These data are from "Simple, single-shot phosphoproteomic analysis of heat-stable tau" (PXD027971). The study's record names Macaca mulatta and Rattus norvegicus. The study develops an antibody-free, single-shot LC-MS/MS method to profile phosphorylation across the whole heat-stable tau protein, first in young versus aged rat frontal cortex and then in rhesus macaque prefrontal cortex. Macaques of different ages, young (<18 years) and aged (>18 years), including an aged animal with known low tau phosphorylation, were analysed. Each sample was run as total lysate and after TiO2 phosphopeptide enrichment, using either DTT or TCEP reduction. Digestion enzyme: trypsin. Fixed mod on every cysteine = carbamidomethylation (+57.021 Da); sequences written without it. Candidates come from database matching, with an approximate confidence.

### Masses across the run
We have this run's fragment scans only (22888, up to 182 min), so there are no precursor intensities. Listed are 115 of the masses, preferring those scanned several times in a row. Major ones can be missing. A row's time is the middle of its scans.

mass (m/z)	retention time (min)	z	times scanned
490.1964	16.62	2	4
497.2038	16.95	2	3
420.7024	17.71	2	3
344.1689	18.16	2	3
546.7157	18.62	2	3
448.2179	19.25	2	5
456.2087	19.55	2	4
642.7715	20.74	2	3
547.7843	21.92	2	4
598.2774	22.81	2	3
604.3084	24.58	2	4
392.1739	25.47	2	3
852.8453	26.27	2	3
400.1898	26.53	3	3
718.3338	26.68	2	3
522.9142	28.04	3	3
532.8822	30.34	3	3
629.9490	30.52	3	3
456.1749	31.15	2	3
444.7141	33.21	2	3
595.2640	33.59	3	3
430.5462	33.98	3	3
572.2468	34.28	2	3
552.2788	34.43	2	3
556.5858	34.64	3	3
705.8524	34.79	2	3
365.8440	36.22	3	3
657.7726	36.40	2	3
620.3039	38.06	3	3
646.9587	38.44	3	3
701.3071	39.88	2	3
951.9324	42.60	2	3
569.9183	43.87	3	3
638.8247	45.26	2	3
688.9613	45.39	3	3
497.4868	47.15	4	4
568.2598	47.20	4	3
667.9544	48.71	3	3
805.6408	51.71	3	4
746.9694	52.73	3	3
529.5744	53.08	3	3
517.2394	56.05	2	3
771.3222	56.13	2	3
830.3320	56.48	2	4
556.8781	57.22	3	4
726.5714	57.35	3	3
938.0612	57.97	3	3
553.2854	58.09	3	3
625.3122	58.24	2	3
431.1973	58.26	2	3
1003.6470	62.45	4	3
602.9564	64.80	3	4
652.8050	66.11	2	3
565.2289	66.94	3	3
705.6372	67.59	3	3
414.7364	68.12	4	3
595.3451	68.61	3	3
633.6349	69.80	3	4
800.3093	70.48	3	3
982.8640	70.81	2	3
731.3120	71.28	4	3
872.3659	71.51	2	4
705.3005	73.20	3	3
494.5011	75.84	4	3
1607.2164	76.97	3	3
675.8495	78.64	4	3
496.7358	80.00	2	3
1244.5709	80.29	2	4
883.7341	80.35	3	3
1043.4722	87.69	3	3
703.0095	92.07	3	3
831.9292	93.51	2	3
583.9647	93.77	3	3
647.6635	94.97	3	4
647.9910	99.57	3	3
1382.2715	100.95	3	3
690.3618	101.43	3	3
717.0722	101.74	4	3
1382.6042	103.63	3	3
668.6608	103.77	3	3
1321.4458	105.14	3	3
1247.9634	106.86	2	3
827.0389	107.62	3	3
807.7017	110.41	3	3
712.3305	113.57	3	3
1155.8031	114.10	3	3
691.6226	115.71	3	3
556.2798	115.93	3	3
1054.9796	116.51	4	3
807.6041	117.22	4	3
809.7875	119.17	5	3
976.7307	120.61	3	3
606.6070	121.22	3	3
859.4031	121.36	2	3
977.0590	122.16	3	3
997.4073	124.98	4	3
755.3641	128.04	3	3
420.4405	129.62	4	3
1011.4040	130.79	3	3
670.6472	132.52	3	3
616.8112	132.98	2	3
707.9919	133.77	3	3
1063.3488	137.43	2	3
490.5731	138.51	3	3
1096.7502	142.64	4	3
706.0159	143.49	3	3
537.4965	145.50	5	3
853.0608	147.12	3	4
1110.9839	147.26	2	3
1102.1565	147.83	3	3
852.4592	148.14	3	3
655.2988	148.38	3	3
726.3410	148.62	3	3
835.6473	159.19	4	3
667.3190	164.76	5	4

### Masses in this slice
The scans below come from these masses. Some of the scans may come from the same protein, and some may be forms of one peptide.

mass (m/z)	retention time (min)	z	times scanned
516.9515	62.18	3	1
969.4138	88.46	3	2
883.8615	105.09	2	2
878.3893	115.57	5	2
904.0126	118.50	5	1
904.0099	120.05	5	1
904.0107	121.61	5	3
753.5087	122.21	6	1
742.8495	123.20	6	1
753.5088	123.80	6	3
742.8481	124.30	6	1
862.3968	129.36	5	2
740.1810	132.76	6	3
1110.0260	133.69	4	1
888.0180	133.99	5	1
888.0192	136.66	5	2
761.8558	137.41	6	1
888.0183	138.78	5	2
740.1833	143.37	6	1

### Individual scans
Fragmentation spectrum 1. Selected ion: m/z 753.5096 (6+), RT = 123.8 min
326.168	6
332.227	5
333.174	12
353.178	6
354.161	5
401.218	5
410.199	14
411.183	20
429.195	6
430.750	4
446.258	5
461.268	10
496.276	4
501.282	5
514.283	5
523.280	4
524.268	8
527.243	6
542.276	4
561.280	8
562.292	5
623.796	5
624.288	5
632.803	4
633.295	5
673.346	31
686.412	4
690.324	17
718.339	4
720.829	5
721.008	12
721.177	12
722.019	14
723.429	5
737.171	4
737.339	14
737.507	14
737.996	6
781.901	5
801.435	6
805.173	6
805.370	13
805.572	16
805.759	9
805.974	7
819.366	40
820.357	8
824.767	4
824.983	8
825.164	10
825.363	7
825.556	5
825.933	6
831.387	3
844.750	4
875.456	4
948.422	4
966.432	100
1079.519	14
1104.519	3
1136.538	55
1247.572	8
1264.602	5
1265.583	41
Ions assigned: none
Ranking: unassigned

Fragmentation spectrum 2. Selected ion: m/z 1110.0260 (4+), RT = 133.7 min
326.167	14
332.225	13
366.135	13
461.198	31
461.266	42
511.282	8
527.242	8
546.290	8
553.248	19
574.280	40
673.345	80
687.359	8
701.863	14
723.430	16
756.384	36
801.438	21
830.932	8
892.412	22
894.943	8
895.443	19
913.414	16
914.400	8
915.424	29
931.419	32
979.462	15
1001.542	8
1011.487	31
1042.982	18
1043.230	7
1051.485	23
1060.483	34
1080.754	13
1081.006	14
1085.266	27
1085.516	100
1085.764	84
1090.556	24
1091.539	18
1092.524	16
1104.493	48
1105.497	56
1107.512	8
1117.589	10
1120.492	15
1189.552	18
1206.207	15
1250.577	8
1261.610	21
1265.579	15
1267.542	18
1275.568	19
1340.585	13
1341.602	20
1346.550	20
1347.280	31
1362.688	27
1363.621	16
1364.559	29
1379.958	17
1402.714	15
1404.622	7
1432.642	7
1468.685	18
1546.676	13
Ions assigned: y3+ +GKK at 332.225, y4+ +E at 461.266, y6+ +PD at 673.345, y7+ +K at 801.438, y9+ +SL at 1001.542, y12+ +TME at 1362.688, y17++ at 979.462, y19++ +SG at 1051.485, b5+ at 511.282, b7+ +LV at 723.430, b10+ +HQE at 1117.589, b13+ +AVD at 1402.714, b13++ at 701.863, b16++ +KEE at 894.943, y19-NH3++ at 1042.982, y23-H3PO4++ at 1275.568, y25-H3PO4++ at 1404.622, b18-NH3++ at 1011.487, b24-NH3++ at 1364.559, precursor-H3PO4++++ at 1085.266, precursor-NH3++++ at 1105.497, int PDL at 326.167, int MESL at 461.198, int PDEGK at 527.242, b16++ M+1 at 895.443, precursor-H3PO4++++ M+1 at 1085.516, precursor-H3PO4++++ M+2 at 1085.764
Ranking: {"VAKPDLVHQEAVDKEESYES[Phospho]SGEHESLTMESLKPDEGKK isolated at M+1": "unlikely", "VAKPDLVHQEAVDKEES[Phospho]YESSGEHESLTMESLKPDEGKK isolated at M+1": "unlikely", "VAKPDLVHQEAVDKEESYESS[Phospho]GEHESLTMESLKPDEGKK isolated at M+1": "unlikely", "VAKPDLVHQEAVDKEESYESSGEHES[Phospho]LTMESLKPDEGKK isolated at M+1": "unlikely"}

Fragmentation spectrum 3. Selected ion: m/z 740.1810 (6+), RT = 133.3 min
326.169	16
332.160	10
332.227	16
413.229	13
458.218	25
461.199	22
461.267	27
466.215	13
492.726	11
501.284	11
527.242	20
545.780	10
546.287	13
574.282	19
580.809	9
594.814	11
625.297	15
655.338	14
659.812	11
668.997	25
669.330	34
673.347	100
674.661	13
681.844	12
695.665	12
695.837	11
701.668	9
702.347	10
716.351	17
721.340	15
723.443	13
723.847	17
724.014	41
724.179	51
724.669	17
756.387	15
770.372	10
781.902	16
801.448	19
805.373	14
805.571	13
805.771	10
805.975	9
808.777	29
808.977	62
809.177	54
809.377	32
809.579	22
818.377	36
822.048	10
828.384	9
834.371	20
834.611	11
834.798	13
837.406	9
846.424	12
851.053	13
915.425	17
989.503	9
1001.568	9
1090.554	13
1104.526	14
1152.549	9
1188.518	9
Ions assigned: y3+ +GKK at 332.227, y4+ +E at 461.267, y6+ +PD at 673.347, y7+ +K at 801.448, y9+ +SL at 1001.568, y9++ at 501.284, y12++ +TME at 681.844, y14++ +SL at 781.902, y15++ +E at 846.424, b7+ at 723.443, b11++ at 594.814, y6-H2O+ at 655.338, y15-H2O++ at 837.406, precursor-H3PO4^6 at 723.847, int PDL at 326.169, int PDEGK at 527.242, precursor-H3PO4^6 M+1 at 724.014, precursor-H3PO4^6 M+2 at 724.179
Ranking: {"VAKPDLVHQEAVDKEES[Phospho]YESSGEHESLTMESLKPDEGKK": "unlikely", "VAKPDLVHQEAVDKEESY[Phospho]ESSGEHESLTMESLKPDEGKK": "unlikely", "VAKPDLVHQEAVDKEESYES[Phospho]SGEHESLTMESLKPDEGKK": "unlikely", "VAKPDLVHQEAVDKEESYESS[Phospho]GEHESLTMESLKPDEGKK": "unlikely"}

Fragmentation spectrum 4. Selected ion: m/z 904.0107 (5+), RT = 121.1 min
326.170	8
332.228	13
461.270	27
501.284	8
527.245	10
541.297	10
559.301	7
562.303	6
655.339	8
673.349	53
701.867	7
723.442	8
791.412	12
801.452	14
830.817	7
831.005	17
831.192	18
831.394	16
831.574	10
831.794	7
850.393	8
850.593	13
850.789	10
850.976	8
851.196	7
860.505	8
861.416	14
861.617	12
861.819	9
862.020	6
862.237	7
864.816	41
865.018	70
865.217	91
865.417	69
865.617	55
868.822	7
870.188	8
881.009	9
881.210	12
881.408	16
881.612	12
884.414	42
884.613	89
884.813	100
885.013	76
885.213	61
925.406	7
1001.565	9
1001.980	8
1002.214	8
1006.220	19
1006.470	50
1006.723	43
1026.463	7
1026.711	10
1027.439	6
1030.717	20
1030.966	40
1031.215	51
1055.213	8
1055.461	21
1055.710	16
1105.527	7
Ions assigned: none
Ranking: none found

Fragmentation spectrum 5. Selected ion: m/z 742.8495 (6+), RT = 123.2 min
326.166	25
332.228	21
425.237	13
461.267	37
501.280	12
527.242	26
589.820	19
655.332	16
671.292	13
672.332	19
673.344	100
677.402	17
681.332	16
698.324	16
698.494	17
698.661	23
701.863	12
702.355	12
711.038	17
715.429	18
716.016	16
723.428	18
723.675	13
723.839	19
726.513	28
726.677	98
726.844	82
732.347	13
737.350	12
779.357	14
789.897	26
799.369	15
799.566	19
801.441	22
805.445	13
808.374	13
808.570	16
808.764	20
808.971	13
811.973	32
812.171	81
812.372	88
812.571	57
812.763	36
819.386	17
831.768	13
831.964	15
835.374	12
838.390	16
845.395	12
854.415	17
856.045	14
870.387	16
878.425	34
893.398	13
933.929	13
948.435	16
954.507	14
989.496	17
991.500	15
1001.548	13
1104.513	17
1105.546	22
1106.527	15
Ions assigned: y3+ +GKK at 332.228, y4+ +E at 461.267, y6+ +PD at 673.344, y7+ +K at 801.441, y9+ +SL at 1001.548, y9++ at 501.280, y14++ at 789.897, y15++ +E at 854.415, b7+ at 723.428, b13++ at 701.863, y6-H2O+ at 655.332, y12-NH3++ at 681.332, precursor-H3PO4^6 at 726.513, int PDL at 326.166, int PDLV at 425.237, int PDEGK at 527.242, precursor-H3PO4^6 M+1 at 726.677, precursor-H3PO4^6 M+2 at 726.844
Ranking: {"VAKPDLVHQEAVDKEES[Phospho]YESSGEHESLTM[Oxidation]ESLKPDEGKK": "unlikely", "VAKPDLVHQEAVDKEESYES[Phospho]SGEHESLTM[Oxidation]ESLKPDEGKK": "unlikely", "VAKPDLVHQEAVDKEESYESS[Phospho]GEHESLTM[Oxidation]ESLKPDEGKK": "unlikely", "VAKPDLVHQEAVDKEESY[Phospho]ESSGEHESLTM[Oxidation]ESLKPDEGKK": "unlikely"}

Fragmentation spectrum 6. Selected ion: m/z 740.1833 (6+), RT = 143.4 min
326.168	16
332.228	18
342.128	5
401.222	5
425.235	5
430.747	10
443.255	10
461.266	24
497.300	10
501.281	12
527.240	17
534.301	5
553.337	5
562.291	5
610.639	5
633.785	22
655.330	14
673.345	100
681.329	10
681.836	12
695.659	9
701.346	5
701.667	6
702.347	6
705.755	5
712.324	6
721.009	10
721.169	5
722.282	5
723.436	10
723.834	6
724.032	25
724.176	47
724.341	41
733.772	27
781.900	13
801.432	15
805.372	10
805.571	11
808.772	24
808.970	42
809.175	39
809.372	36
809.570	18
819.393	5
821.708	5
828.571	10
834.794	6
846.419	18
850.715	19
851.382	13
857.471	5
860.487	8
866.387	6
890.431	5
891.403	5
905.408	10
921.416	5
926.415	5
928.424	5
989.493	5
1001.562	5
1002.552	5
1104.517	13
Ions assigned: y3+ +GKK at 332.228, y4+ +E at 461.266, y6+ +PD at 673.345, y7+ +K at 801.432, y7++ at 401.222, y9+ +SL at 1001.562, y9++ at 501.281, y12++ +TME at 681.836, y14++ +SL at 781.900, y15++ +E at 846.419, y19+++ at 701.346, b7+ at 723.436, b8+ +H at 860.487, b8++ at 430.747, y4-H2O+ at 443.255, y6-H2O+ at 655.330, precursor-H3PO4^6 at 723.834, int PDL at 326.168, int PDE at 342.128, int PDLV at 425.235, int PDEGK at 527.240, int PDLVH at 562.291
Ranking: {"VAKPDLVHQEAVDKEES[Phospho]YESSGEHESLTMESLKPDEGKK": "unlikely", "VAKPDLVHQEAVDKEESYES[Phospho]SGEHESLTMESLKPDEGKK": "unlikely", "VAKPDLVHQEAVDKEESYESS[Phospho]GEHESLTMESLKPDEGKK": "unlikely", "VAKPDLVHQEAVDKEESY[Phospho]ESSGEHESLTMESLKPDEGKK": "unlikely"}

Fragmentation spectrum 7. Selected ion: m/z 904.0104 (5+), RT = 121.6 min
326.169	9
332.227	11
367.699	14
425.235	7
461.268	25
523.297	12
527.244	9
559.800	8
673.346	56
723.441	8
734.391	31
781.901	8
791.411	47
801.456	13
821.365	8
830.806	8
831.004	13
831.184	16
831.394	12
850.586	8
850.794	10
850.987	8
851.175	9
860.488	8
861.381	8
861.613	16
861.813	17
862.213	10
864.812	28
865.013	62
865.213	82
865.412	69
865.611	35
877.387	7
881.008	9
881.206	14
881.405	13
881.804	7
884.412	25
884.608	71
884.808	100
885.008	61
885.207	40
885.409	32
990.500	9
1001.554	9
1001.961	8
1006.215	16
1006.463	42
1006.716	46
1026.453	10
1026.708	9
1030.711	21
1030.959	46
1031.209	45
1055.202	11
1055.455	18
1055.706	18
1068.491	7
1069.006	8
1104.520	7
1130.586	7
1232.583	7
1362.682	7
Ions assigned: y3+ +GKK at 332.227, y4+ +E at 461.268, y6+ +PD at 673.346, y9+ +SLK at 1001.554, y10+ +E at 1130.586, y12+ +TM at 1362.682, y14++ +SL at 781.901, b7+ at 723.441, b8+ +H at 860.488, precursor-H3PO4^5 at 884.412, precursor-H3PO4^5 M+1 at 884.608, precursor-H3PO4^5 M+2 at 884.808, precursor-H3PO4^5 M+3 at 885.008
Ranking: {"VAKPDLVHQEAVDKEES[Phospho]YES[Phospho]SGEHESLTMESLKPDEGKK": "unlikely", "VAKPDLVHQEAVDKEES[Phospho]YESS[Phospho]GEHESLTMESLKPDEGKK": "unlikely", "VAKPDLVHQEAVDKEESYES[Phospho]S[Phospho]GEHESLTMESLKPDEGKK": "unlikely", "VAKPDLVHQEAVDKEES[Phospho]YESSGEHES[Phospho]LTMESLKPDEGKK": "unlikely"}

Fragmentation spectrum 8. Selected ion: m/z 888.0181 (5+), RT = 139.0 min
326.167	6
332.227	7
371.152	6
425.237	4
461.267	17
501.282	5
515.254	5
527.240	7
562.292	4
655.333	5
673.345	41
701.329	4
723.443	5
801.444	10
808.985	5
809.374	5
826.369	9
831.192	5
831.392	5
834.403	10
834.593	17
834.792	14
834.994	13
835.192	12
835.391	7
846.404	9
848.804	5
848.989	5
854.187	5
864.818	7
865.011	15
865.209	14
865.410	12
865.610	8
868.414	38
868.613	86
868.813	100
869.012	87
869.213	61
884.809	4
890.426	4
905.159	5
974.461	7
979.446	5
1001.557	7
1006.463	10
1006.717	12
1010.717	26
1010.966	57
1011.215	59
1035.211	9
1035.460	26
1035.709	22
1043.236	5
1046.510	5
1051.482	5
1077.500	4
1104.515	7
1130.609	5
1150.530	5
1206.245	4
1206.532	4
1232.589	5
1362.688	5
Ions assigned: y3+ +GKK at 332.227, y4+ +E at 461.267, y6+ +PD at 673.345, y7+ +K at 801.444, y9+ +SL at 1001.557, y9++ at 501.282, y10+ +E at 1130.609, y12+ +TM at 1362.688, y19++ at 1051.482, y19+++ at 701.329, b7+ at 723.443, y6-H2O+ at 655.333, y21-H3PO4++ at 1150.530, precursor-H3PO4^5 at 868.414, precursor-H3PO4^5 M+1 at 868.613, precursor-H3PO4^5 M+2 at 868.813, precursor-H3PO4^5 M+3 at 869.012
Ranking: {"VAKPDLVHQEAVDKEESYES[Phospho]SGEHESLTMESLKPDEGKK": "unlikely", "VAKPDLVHQEAVDKEESYESSGEHES[Phospho]LTMESLKPDEGKK": "unlikely", "VAKPDLVHQEAVDKEESYESS[Phospho]GEHESLTMESLKPDEGKK": "unlikely", "VAKPDLVHQEAVDKEESY[Phospho]ESSGEHESLTMESLKPDEGKK": "unlikely"}

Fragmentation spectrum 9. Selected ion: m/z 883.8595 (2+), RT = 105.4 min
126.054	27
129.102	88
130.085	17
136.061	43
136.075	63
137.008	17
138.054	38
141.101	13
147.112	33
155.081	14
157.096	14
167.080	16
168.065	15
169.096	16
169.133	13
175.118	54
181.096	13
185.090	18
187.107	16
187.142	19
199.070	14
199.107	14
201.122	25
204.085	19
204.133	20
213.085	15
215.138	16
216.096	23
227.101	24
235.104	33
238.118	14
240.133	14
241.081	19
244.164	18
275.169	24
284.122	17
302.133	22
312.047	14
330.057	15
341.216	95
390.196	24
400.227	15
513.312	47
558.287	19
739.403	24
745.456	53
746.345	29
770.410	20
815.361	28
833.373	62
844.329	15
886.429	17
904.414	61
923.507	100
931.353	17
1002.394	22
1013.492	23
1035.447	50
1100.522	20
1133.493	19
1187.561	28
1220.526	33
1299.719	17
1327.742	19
Ions assigned: y1+ +K at 147.112, y2+ +G at 204.133, y3+ +A at 275.169, y4+ +D at 390.196, y8+ at 844.329, y9+ +S at 931.353, y10+ +A at 1002.394, b2+ +VS at 187.107, b3+ +D at 302.133, y1-H2O+ at 129.102, y1-NH3+ at 130.085, y6-H3PO4+ at 558.287, y8-H3PO4+ at 746.345, y9-H3PO4+ at 833.373, y10-H3PO4+ at 904.414, y11-H3PO4+ at 1035.447, y13-H3PO4+ at 1220.526, b2-H2O+ at 169.096, b3-H2O+ at 284.122, int ASG at 216.096
Ranking: {"VSDFGQMASGMS[Phospho]VDAGK": "confident"}

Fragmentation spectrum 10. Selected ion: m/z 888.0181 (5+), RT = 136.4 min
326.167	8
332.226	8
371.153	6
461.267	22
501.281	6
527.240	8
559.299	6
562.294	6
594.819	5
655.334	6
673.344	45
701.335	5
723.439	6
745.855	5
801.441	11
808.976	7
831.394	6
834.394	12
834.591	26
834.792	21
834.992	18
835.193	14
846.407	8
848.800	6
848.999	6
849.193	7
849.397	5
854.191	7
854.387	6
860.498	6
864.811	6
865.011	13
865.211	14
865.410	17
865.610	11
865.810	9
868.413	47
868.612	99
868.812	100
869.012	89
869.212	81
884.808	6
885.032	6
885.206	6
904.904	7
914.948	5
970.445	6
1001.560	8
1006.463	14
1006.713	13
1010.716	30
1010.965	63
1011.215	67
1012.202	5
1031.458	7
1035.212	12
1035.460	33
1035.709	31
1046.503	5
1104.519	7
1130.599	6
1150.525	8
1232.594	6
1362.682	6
Ions assigned: y3+ +GKK at 332.226, y4+ +E at 461.267, y6+ +PD at 673.344, y7+ +K at 801.441, y9+ +SL at 1001.560, y9++ at 501.281, y10+ +E at 1130.599, y12+ +TM at 1362.682, y16++ at 914.948, y19+++ +SGE at 701.335, b7+ at 723.439, b8+ +H at 860.498, b10++ +QE at 559.299, b11++ +A at 594.819, y6-H2O+ at 655.334, y21-H3PO4++ at 1150.525, precursor-H3PO4^5 at 868.413, precursor-H3PO4^5 M+1 at 868.612, precursor-H3PO4^5 M+2 at 868.812, precursor-H3PO4^5 M+3 at 869.012
Ranking: {"VAKPDLVHQEAVDKEESYES[Phospho]SGEHESLTMESLKPDEGKK": "unlikely", "VAKPDLVHQEAVDKEESY[Phospho]ESSGEHESLTMESLKPDEGKK": "unlikely", "VAKPDLVHQEAVDKEESYESS[Phospho]GEHESLTMESLKPDEGKK": "unlikely", "VAKPDLVHQEAVDKEES[Phospho]YESSGEHESLTMESLKPDEGKK": "unlikely"}

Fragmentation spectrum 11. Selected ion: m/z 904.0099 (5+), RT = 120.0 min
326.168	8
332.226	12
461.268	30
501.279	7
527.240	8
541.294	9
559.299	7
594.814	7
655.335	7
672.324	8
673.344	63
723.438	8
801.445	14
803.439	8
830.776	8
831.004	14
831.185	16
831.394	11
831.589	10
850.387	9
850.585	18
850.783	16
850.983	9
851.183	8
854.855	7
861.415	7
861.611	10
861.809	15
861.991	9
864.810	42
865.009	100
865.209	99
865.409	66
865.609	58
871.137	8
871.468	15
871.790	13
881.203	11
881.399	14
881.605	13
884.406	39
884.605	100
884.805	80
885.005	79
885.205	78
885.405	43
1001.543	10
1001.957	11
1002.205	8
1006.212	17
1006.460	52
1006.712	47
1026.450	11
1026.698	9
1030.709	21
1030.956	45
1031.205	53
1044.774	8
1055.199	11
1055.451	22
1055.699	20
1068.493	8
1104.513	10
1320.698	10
Ions assigned: none
Ranking: unidentified

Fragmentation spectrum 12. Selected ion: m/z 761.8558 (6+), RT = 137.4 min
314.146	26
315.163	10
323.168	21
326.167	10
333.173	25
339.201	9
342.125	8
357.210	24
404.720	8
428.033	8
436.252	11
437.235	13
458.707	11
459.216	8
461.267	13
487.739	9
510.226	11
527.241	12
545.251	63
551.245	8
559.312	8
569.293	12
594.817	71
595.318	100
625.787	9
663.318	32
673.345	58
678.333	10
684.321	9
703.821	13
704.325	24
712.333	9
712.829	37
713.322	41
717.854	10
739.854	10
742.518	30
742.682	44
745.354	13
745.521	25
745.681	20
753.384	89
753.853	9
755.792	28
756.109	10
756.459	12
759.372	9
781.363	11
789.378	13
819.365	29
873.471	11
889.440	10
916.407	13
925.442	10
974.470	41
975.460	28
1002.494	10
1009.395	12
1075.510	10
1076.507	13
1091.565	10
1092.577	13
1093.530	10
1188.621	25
Ions assigned: y3+ +EGK at 333.173, y5+ +PD at 545.251, y6+ +K at 673.345, y8++ +SL at 437.235, y9+ +E at 1002.494, y13++ at 717.854, b3+ +EKV at 357.210, b10++ at 559.312, y3-H2O+ at 315.163, y5-H2O+ at 527.241, b3-H2O+ at 339.201, precursor-H3PO4^6 at 745.354, int PDL at 326.167, int PDE at 342.125, precursor-H3PO4^6 M+1 at 745.521
Ranking: {"EKVAKPDLVHQEAVDKEESY[Phospho]ESSGEHESLTMESLKPDEGK isolated at M+1": "unlikely", "EKVAKPDLVHQEAVDKEES[Phospho]YESSGEHESLTMESLKPDEGK isolated at M+1": "unlikely", "EKVAKPDLVHQEAVDKEESYES[Phospho]SGEHESLTMESLKPDEGK isolated at M+1": "unlikely", "EKVAKPDLVHQEAVDKEESYESS[Phospho]GEHESLTMESLKPDEGK isolated at M+1": "unlikely"}

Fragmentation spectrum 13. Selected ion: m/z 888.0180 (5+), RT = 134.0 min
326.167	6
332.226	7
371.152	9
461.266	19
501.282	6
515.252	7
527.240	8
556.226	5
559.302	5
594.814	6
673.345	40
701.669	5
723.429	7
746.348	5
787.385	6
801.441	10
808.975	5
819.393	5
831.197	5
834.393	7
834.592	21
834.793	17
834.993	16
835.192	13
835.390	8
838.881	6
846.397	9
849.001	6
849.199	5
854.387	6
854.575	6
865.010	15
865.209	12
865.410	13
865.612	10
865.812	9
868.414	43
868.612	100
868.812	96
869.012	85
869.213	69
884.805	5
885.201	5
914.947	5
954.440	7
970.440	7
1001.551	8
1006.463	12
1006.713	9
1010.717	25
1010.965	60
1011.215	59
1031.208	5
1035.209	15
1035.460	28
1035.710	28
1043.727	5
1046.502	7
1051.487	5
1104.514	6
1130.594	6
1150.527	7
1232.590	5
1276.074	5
Ions assigned: y3+ +GKK at 332.226, y4+ +E at 461.266, y6+ +PD at 673.345, y7+ +K at 801.441, y9+ +SL at 1001.551, y9++ at 501.282, y10+ +E at 1130.594, y16++ at 914.947, y19++ +SGE at 1051.487, b7+ at 723.429, b10++ +HQE at 559.302, b11++ +A at 594.814, y21-H3PO4++ at 1150.527, precursor-H3PO4^5 at 868.414, precursor-H3PO4^5 M+1 at 868.612, precursor-H3PO4^5 M+2 at 868.812, precursor-H3PO4^5 M+3 at 869.012
Ranking: {"VAKPDLVHQEAVDKEESYES[Phospho]SGEHESLTMESLKPDEGKK": "unlikely", "VAKPDLVHQEAVDKEESY[Phospho]ESSGEHESLTMESLKPDEGKK": "unlikely", "VAKPDLVHQEAVDKEESYESS[Phospho]GEHESLTMESLKPDEGKK": "unlikely", "VAKPDLVHQEAVDKEES[Phospho]YESSGEHESLTMESLKPDEGKK": "unlikely"}

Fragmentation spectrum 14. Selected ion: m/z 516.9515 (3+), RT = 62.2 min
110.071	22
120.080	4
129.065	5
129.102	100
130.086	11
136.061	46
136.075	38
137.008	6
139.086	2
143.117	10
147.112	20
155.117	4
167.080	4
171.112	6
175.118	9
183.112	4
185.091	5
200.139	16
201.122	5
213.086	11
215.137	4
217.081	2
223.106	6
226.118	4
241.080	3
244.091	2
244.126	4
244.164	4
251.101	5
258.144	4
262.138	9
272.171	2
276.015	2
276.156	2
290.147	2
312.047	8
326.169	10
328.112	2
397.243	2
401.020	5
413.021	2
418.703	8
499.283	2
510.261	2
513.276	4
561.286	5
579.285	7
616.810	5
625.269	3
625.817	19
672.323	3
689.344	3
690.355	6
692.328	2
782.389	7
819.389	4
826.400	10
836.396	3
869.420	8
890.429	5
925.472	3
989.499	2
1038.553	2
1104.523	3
Ions assigned: y1+ +K at 147.112, y2+ +D at 262.138, y5+ +EAV at 561.286, y6+ +Q at 689.344, y7+ +H at 826.400, y8+ +V at 925.472, y9+ +L at 1038.553, y11++ +PD at 625.817, b2+ +VA at 171.112, y1-H2O+ at 129.102, y1-NH3+ at 130.086, y2-H2O+ at 244.126, y6-NH3+ at 672.323, y11-H2O++ at 616.810, a2+ at 143.117, int PDL at 326.169, int PDLVHQ at 690.355, imm. H at 110.071
Ranking: {"VAKPDLVHQEAVDK": "confident"}

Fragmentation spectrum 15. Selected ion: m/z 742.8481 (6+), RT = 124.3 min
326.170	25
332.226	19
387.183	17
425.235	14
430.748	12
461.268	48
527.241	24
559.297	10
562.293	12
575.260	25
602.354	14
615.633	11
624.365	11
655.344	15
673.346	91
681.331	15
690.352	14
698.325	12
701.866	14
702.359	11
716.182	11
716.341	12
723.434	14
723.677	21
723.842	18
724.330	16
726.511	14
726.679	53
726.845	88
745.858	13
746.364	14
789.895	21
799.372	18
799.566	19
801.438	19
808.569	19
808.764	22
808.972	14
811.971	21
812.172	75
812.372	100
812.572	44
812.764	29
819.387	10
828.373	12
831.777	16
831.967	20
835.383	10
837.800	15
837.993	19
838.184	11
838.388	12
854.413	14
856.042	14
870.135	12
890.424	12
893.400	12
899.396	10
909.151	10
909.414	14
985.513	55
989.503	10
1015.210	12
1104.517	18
Ions assigned: y3+ +GKK at 332.226, y4+ +E at 461.268, y6+ +PD at 673.346, y7+ +K at 801.438, y14++ at 789.895, y15++ +E at 854.413, y16+++ +H at 615.633, b6+ at 624.365, b7+ +V at 723.434, b8++ +H at 430.748, b10++ +QE at 559.297, b13++ +AVD at 701.866, y6-H2O+ at 655.344, y12-NH3++ at 681.331, precursor-H3PO4^6 at 726.511, int PDL at 326.170, int KEE at 387.183, int PDLV at 425.235, int PDEGK at 527.241, int PDLVH at 562.293, int PDLVHQ at 690.352, precursor-H3PO4^6 M+1 at 726.679, precursor-H3PO4^6 M+2 at 726.845
Ranking: {"VAKPDLVHQEAVDKEES[Phospho]YESSGEHESLTM[Oxidation]ESLKPDEGKK": "unlikely", "VAKPDLVHQEAVDKEESYES[Phospho]SGEHESLTM[Oxidation]ESLKPDEGKK": "unlikely", "VAKPDLVHQEAVDKEESYESS[Phospho]GEHESLTM[Oxidation]ESLKPDEGKK": "unlikely", "VAKPDLVHQEAVDKEESY[Phospho]ESSGEHESLTM[Oxidation]ESLKPDEGKK": "unlikely"}

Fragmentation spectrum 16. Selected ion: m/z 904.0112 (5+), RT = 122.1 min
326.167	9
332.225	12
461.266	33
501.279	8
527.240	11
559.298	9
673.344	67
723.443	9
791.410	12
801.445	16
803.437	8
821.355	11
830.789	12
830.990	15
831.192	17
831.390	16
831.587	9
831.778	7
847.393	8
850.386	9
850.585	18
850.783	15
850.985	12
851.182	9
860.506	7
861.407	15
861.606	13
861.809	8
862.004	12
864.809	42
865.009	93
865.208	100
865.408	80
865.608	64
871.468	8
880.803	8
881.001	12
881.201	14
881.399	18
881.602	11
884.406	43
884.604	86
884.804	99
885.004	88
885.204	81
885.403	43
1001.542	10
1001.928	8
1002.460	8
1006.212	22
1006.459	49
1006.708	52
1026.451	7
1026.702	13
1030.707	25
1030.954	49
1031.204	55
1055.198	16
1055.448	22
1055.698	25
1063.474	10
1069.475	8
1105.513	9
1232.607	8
Ions assigned: none
Ranking: unknown

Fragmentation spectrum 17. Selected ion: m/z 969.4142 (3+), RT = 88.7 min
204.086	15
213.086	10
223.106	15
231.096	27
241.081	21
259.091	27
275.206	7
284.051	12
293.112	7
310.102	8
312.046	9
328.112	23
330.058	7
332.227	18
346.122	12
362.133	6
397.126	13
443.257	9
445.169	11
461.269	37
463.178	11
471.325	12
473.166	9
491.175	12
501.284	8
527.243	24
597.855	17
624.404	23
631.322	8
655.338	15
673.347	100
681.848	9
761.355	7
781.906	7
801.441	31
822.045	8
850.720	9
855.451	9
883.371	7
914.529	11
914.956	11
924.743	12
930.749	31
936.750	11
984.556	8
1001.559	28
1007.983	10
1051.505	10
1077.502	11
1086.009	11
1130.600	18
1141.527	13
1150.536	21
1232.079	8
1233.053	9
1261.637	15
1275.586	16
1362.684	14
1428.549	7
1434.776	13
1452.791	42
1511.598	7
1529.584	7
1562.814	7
Ions assigned: y2+ +KK at 275.206, y3+ +G at 332.227, y4+ +E at 461.269, y6+ +PD at 673.347, y7+ +K at 801.441, y8+ +L at 914.529, y9+ +S at 1001.559, y9++ at 501.284, y10+ +E at 1130.600, y11+ +M at 1261.637, y11++ at 631.322, y12+ +T at 1362.684, y12++ at 681.848, y14+ +SL at 1562.814, y14++ at 781.906, y16++ +HE at 914.956, y18++ +GE at 1007.983, y19++ +S at 1051.505, b2+ +EE at 259.091, b3+ +S at 346.122, y4-H2O+ at 443.257, y6-H2O+ at 655.338, y20-H3PO4++ at 1086.009, y21-H3PO4++ at 1150.536, y23-H3PO4++ at 1275.586, b2-H2O+ at 241.081, b3-H2O+ at 328.112, b4-H2O+ at 491.175, a2+ at 231.096, precursor-H3PO4+++ at 936.750, int PD at 213.086, int YE at 293.112, int PDEGK at 527.243
Ranking: {"EESYES[Phospho]SGEHESLTMESLKPDEGKK": "probable", "EESYESS[Phospho]GEHESLTMESLKPDEGKK": "unlikely"}

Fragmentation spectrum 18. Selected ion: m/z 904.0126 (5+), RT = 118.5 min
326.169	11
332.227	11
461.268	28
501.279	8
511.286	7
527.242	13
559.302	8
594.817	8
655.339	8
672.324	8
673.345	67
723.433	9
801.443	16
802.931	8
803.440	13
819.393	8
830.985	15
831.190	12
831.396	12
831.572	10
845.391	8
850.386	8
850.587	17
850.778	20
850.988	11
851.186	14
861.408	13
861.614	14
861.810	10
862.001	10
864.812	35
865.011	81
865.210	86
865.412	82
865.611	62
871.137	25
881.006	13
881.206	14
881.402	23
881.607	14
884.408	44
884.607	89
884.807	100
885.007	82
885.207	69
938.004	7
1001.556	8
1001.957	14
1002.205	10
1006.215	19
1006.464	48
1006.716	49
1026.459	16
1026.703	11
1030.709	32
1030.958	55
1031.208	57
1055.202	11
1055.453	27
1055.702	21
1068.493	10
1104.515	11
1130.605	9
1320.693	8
Ions assigned: y3+ +GKK at 332.227, y4+ +E at 461.268, y6+ +PD at 673.345, y7+ +K at 801.443, y9+ +SL at 1001.556, y9++ at 501.279, y10+ +E at 1130.605, b5+ at 511.286, b7+ +LV at 723.433, b10++ +HQE at 559.302, b11++ +A at 594.817, y6-H2O+ at 655.339, precursor-H3PO4^5 at 884.408, precursor-H3PO4^5 M+1 at 884.607, precursor-H3PO4^5 M+2 at 884.807, precursor-H3PO4^5 M+3 at 885.007
Ranking: {"VAKPDLVHQEAVDKEES[Phospho]YESSGEHES[Phospho]LTMESLKPDEGKK": "unlikely", "VAKPDLVHQEAVDKEESYES[Phospho]SGEHES[Phospho]LTMESLKPDEGKK": "unlikely", "VAKPDLVHQEAVDKEES[Phospho]YESSGEHESLT[Phospho]MESLKPDEGKK": "unlikely", "VAKPDLVHQEAVDKEES[Phospho]YES[Phospho]SGEHESLTMESLKPDEGKK": "unlikely"}

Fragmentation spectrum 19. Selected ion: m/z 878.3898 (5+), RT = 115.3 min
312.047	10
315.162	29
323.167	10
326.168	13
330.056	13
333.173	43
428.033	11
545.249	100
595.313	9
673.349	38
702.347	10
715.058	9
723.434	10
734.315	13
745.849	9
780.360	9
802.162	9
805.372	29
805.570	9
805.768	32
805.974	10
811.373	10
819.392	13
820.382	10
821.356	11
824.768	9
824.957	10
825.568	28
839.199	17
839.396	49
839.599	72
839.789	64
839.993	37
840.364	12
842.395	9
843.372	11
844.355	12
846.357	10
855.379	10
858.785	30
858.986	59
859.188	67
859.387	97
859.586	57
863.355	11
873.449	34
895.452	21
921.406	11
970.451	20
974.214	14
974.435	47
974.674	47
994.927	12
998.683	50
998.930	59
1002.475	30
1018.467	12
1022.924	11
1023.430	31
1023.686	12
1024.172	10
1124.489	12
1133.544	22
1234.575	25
Ions assigned: y3+ +EGK at 333.173, y5+ +PD at 545.249, y6+ +K at 673.349, y8+ +SL at 873.449, y10+ +ME at 1133.544, y11+ +T at 1234.575, y36^5 at 844.355, b7+ at 723.434, b19++ at 1124.489, y3-H2O+ at 315.162, precursor-H3PO4^5 at 858.785, precursor-H3PO4^5 M+1 at 858.986, precursor-H3PO4^5 M+2 at 859.188, precursor-H3PO4^5 M+3 at 859.387
Ranking: {"VAKPDLVHQEAVDKEES[Phospho]YESSGEHES[Phospho]LTMESLKPDEGK": "unlikely", "VAKPDLVHQEAVDKEES[Phospho]YES[Phospho]SGEHESLTMESLKPDEGK": "unlikely", "VAKPDLVHQEAVDKEES[Phospho]YESS[Phospho]GEHESLTMESLKPDEGK": "unlikely", "VAKPDLVHQEAVDKEESYES[Phospho]SGEHES[Phospho]LTMESLKPDEGK": "unlikely"}

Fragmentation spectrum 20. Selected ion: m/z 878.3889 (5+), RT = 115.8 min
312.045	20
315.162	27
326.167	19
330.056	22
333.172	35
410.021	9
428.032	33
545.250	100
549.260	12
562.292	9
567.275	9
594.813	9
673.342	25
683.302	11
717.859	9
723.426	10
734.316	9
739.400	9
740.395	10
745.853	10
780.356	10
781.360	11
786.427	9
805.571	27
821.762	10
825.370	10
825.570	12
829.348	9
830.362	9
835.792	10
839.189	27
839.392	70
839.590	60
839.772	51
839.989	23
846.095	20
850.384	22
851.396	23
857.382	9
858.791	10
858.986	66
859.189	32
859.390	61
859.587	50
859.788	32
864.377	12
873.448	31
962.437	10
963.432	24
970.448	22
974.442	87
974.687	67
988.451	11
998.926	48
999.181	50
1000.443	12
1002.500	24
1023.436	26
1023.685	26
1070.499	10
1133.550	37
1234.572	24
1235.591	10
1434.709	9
Ions assigned: y3+ +EGK at 333.172, y5+ +PD at 545.250, y6+ +K at 673.342, y7+ +L at 786.427, y8+ +S at 873.448, y9+ +E at 1002.500, y10+ +M at 1133.550, y10++ at 567.275, y11+ +T at 1234.572, y13+ +SL at 1434.709, y13++ at 717.859, b7+ at 723.426, b11++ at 594.813, y3-H2O+ at 315.162, precursor-H3PO4^5 at 858.791
Ranking: {"VAKPDLVHQEAVDKEES[Phospho]YES[Phospho]SGEHESLTMESLKPDEGK": "unlikely", "VAKPDLVHQEAVDKEES[Phospho]YESS[Phospho]GEHESLTMESLKPDEGK": "unlikely", "VAKPDLVHQEAVDKEESYES[Phospho]S[Phospho]GEHESLTMESLKPDEGK": "unlikely", "VAKPDLVHQEAVDKEES[Phospho]YESSGEHES[Phospho]LTMESLKPDEGK": "unlikely"}

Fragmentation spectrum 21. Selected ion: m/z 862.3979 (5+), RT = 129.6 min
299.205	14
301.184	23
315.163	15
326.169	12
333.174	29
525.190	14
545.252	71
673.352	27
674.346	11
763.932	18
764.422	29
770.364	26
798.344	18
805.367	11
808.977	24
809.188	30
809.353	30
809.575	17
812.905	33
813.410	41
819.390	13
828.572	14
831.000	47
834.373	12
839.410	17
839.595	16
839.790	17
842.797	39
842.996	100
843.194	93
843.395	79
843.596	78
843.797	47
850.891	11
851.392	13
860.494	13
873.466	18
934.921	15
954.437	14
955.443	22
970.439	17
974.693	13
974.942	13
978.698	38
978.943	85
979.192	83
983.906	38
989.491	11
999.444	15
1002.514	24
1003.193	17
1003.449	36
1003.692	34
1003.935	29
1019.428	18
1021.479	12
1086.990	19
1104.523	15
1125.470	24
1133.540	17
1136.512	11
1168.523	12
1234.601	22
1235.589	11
Ions assigned: y3+ +EGK at 333.174, y5+ +PD at 545.252, y6+ +K at 673.352, y8+ +SL at 873.466, y9+ +E at 1002.514, y10+ +M at 1133.540, y11+ +T at 1234.601, y12++ +L at 674.346, b3+ +VAK at 299.205, b8+ at 860.494, b23+++ at 843.395, y3-H2O+ at 315.163, y17-H3PO4++ at 934.921, precursor-H3PO4^5 at 842.797, int PDL at 326.169, precursor-H3PO4^5 M+1 at 842.996, precursor-H3PO4^5 M+2 at 843.194
Ranking: {"VAKPDLVHQEAVDKEESYESSGEHES[Phospho]LTMESLKPDEGK": "unlikely", "VAKPDLVHQEAVDKEES[Phospho]YESSGEHESLTMESLKPDEGK": "unlikely", "VAKPDLVHQEAVDKEESYES[Phospho]SGEHESLTMESLKPDEGK": "unlikely", "VAKPDLVHQEAVDKEESY[Phospho]ESSGEHESLTMESLKPDEGK": "unlikely"}

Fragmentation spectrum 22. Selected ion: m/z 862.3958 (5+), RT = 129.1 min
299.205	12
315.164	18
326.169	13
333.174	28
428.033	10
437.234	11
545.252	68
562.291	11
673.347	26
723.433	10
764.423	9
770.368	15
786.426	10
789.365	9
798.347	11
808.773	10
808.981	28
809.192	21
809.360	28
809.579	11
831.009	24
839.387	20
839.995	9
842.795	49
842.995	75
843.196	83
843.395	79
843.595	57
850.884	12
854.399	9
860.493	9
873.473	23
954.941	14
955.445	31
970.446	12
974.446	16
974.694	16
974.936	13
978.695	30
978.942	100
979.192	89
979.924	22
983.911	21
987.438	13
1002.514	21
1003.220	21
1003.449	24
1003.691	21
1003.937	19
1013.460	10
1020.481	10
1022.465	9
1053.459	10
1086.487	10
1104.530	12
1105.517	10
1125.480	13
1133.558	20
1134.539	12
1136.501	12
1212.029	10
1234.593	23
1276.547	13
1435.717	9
Ions assigned: y3+ +EGK at 333.174, y5+ +PD at 545.252, y6+ +K at 673.347, y7+ +L at 786.426, y8+ +S at 873.473, y8++ at 437.234, y9+ +E at 1002.514, y10+ +M at 1133.558, y11+ +T at 1234.593, y18++ at 987.438, b3+ +VAK at 299.205, b7+ at 723.433, b8+ +H at 860.493, y3-H2O+ at 315.164, y18-NH3++ at 978.942, y20-H3PO4++ at 1086.487, precursor-H3PO4^5 at 842.795, int PDL at 326.169, int PDLVH at 562.291, precursor-H3PO4^5 M+1 at 842.995, precursor-H3PO4^5 M+2 at 843.196, precursor-H3PO4^5 M+3 at 843.395
Ranking: {"VAKPDLVHQEAVDKEESYES[Phospho]SGEHESLTMESLKPDEGK": "unlikely", "VAKPDLVHQEAVDKEESYESSGEHES[Phospho]LTMESLKPDEGK": "unlikely", "VAKPDLVHQEAVDKEESYESS[Phospho]GEHESLTMESLKPDEGK": "unlikely", "VAKPDLVHQEAVDKEES[Phospho]YESSGEHESLTMESLKPDEGK": "unlikely"}

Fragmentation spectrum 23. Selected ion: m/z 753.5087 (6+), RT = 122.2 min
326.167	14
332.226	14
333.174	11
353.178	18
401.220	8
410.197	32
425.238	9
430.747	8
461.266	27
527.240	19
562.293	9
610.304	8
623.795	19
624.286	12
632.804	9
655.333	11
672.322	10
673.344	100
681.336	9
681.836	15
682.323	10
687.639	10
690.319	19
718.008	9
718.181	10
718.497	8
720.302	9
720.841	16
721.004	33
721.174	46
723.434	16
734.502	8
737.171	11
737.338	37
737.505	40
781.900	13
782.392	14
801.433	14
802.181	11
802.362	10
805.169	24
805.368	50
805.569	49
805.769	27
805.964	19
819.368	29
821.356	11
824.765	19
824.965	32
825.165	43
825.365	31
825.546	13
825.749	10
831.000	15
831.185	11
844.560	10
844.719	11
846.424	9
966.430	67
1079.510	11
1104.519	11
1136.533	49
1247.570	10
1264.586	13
Ions assigned: y3+ +GKK at 332.226, y4+ +E at 461.266, y6+ +PD at 673.344, y7+ +K at 801.433, y7++ at 401.220, y12++ at 681.836, y14++ +SL at 781.900, y15++ +E at 846.424, y16+++ +H at 610.304, y18+++ +GE at 672.322, b7+ at 723.434, b8++ +H at 430.747, y6-H2O+ at 655.333, precursor-H3PO4^6 at 737.171, precursor-H3PO4^6 M+1 at 737.338, precursor-H3PO4^6 M+2 at 737.505
Ranking: {"VAKPDLVHQEAVDKEES[Phospho]YES[Phospho]SGEHESLTMESLKPDEGKK": "unlikely", "VAKPDLVHQEAVDKEES[Phospho]YESS[Phospho]GEHESLTMESLKPDEGKK": "unlikely", "VAKPDLVHQEAVDKEESYES[Phospho]S[Phospho]GEHESLTMESLKPDEGKK": "unlikely", "VAKPDLVHQEAVDKEES[Phospho]Y[Phospho]ESSGEHESLTMESLKPDEGKK": "unlikely"}

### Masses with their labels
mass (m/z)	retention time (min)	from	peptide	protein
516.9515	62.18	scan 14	VAKPDLVHQEAVDK	Map2
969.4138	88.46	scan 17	EESYES[Phospho]SGEHESLTMESLKPDEGKK (site uncertain)	Map2
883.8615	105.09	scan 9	VSDFGQMASGMS[Phospho]VDAGK	Map2
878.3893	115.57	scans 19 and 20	VAKPDLVHQEAVDKEES[Phospho]YES[Phospho]SGEHESLTMESLKPDEGK (only a guess)	Map2, if the peptide is right
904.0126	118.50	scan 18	VAKPDLVHQEAVDKEES[Phospho]YESSGEHES[Phospho]LTMESLKPDEGKK (only a guess)	Map2, if the peptide is right
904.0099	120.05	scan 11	unknown	-
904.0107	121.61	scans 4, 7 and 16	VAKPDLVHQEAVDKEES[Phospho]YES[Phospho]SGEHESLTMESLKPDEGKK (only a guess)	Map2, if the peptide is right
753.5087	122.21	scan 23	VAKPDLVHQEAVDKEES[Phospho]YES[Phospho]SGEHESLTMESLKPDEGKK (only a guess)	Map2, if the peptide is right
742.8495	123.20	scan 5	VAKPDLVHQEAVDKEES[Phospho]YESSGEHESLTM[Oxidation]ESLKPDEGKK (only a guess)	Map2, if the peptide is right
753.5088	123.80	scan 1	unknown	-
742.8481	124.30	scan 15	VAKPDLVHQEAVDKEES[Phospho]YESSGEHESLTM[Oxidation]ESLKPDEGKK (only a guess)	Map2, if the peptide is right
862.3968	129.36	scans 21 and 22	VAKPDLVHQEAVDKEESYES[Phospho]SGEHESLTMESLKPDEGK (site uncertain)	Map2
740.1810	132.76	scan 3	VAKPDLVHQEAVDKEES[Phospho]YESSGEHESLTMESLKPDEGKK (site uncertain)	Map2
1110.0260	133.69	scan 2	VAKPDLVHQEAVDKEESYES[Phospho]SGEHESLTMESLKPDEGKK isolated at M+1 (site uncertain)	Map2
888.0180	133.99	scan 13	VAKPDLVHQEAVDKEESYES[Phospho]SGEHESLTMESLKPDEGKK (only a guess)	Map2, if the peptide is right
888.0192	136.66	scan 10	VAKPDLVHQEAVDKEESYES[Phospho]SGEHESLTMESLKPDEGKK (only a guess)	Map2, if the peptide is right
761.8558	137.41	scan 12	EKVAKPDLVHQEAVDKEESY[Phospho]ESSGEHESLTMESLKPDEGK isolated at M+1 (only a guess)	Map2, if the peptide is right
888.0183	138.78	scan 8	VAKPDLVHQEAVDKEESYES[Phospho]SGEHESLTMESLKPDEGKK (only a guess)	Map2, if the peptide is right
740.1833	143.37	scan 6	VAKPDLVHQEAVDKEES[Phospho]YESSGEHESLTMESLKPDEGKK (site uncertain)	Map2

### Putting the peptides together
- Scans 2, 3, 6, 9, 14, 17 and 22: 5 peptides of Microtubule-associated protein 2 (Map2, P15146, Rattus norvegicus). These scans cover residues 1057-1073 and 1121-1159 of its 1861 residues. Scans 5, 7, 8, 10, 12, 13, 15, 18, 19, 20, 21 and 23 may belong here too.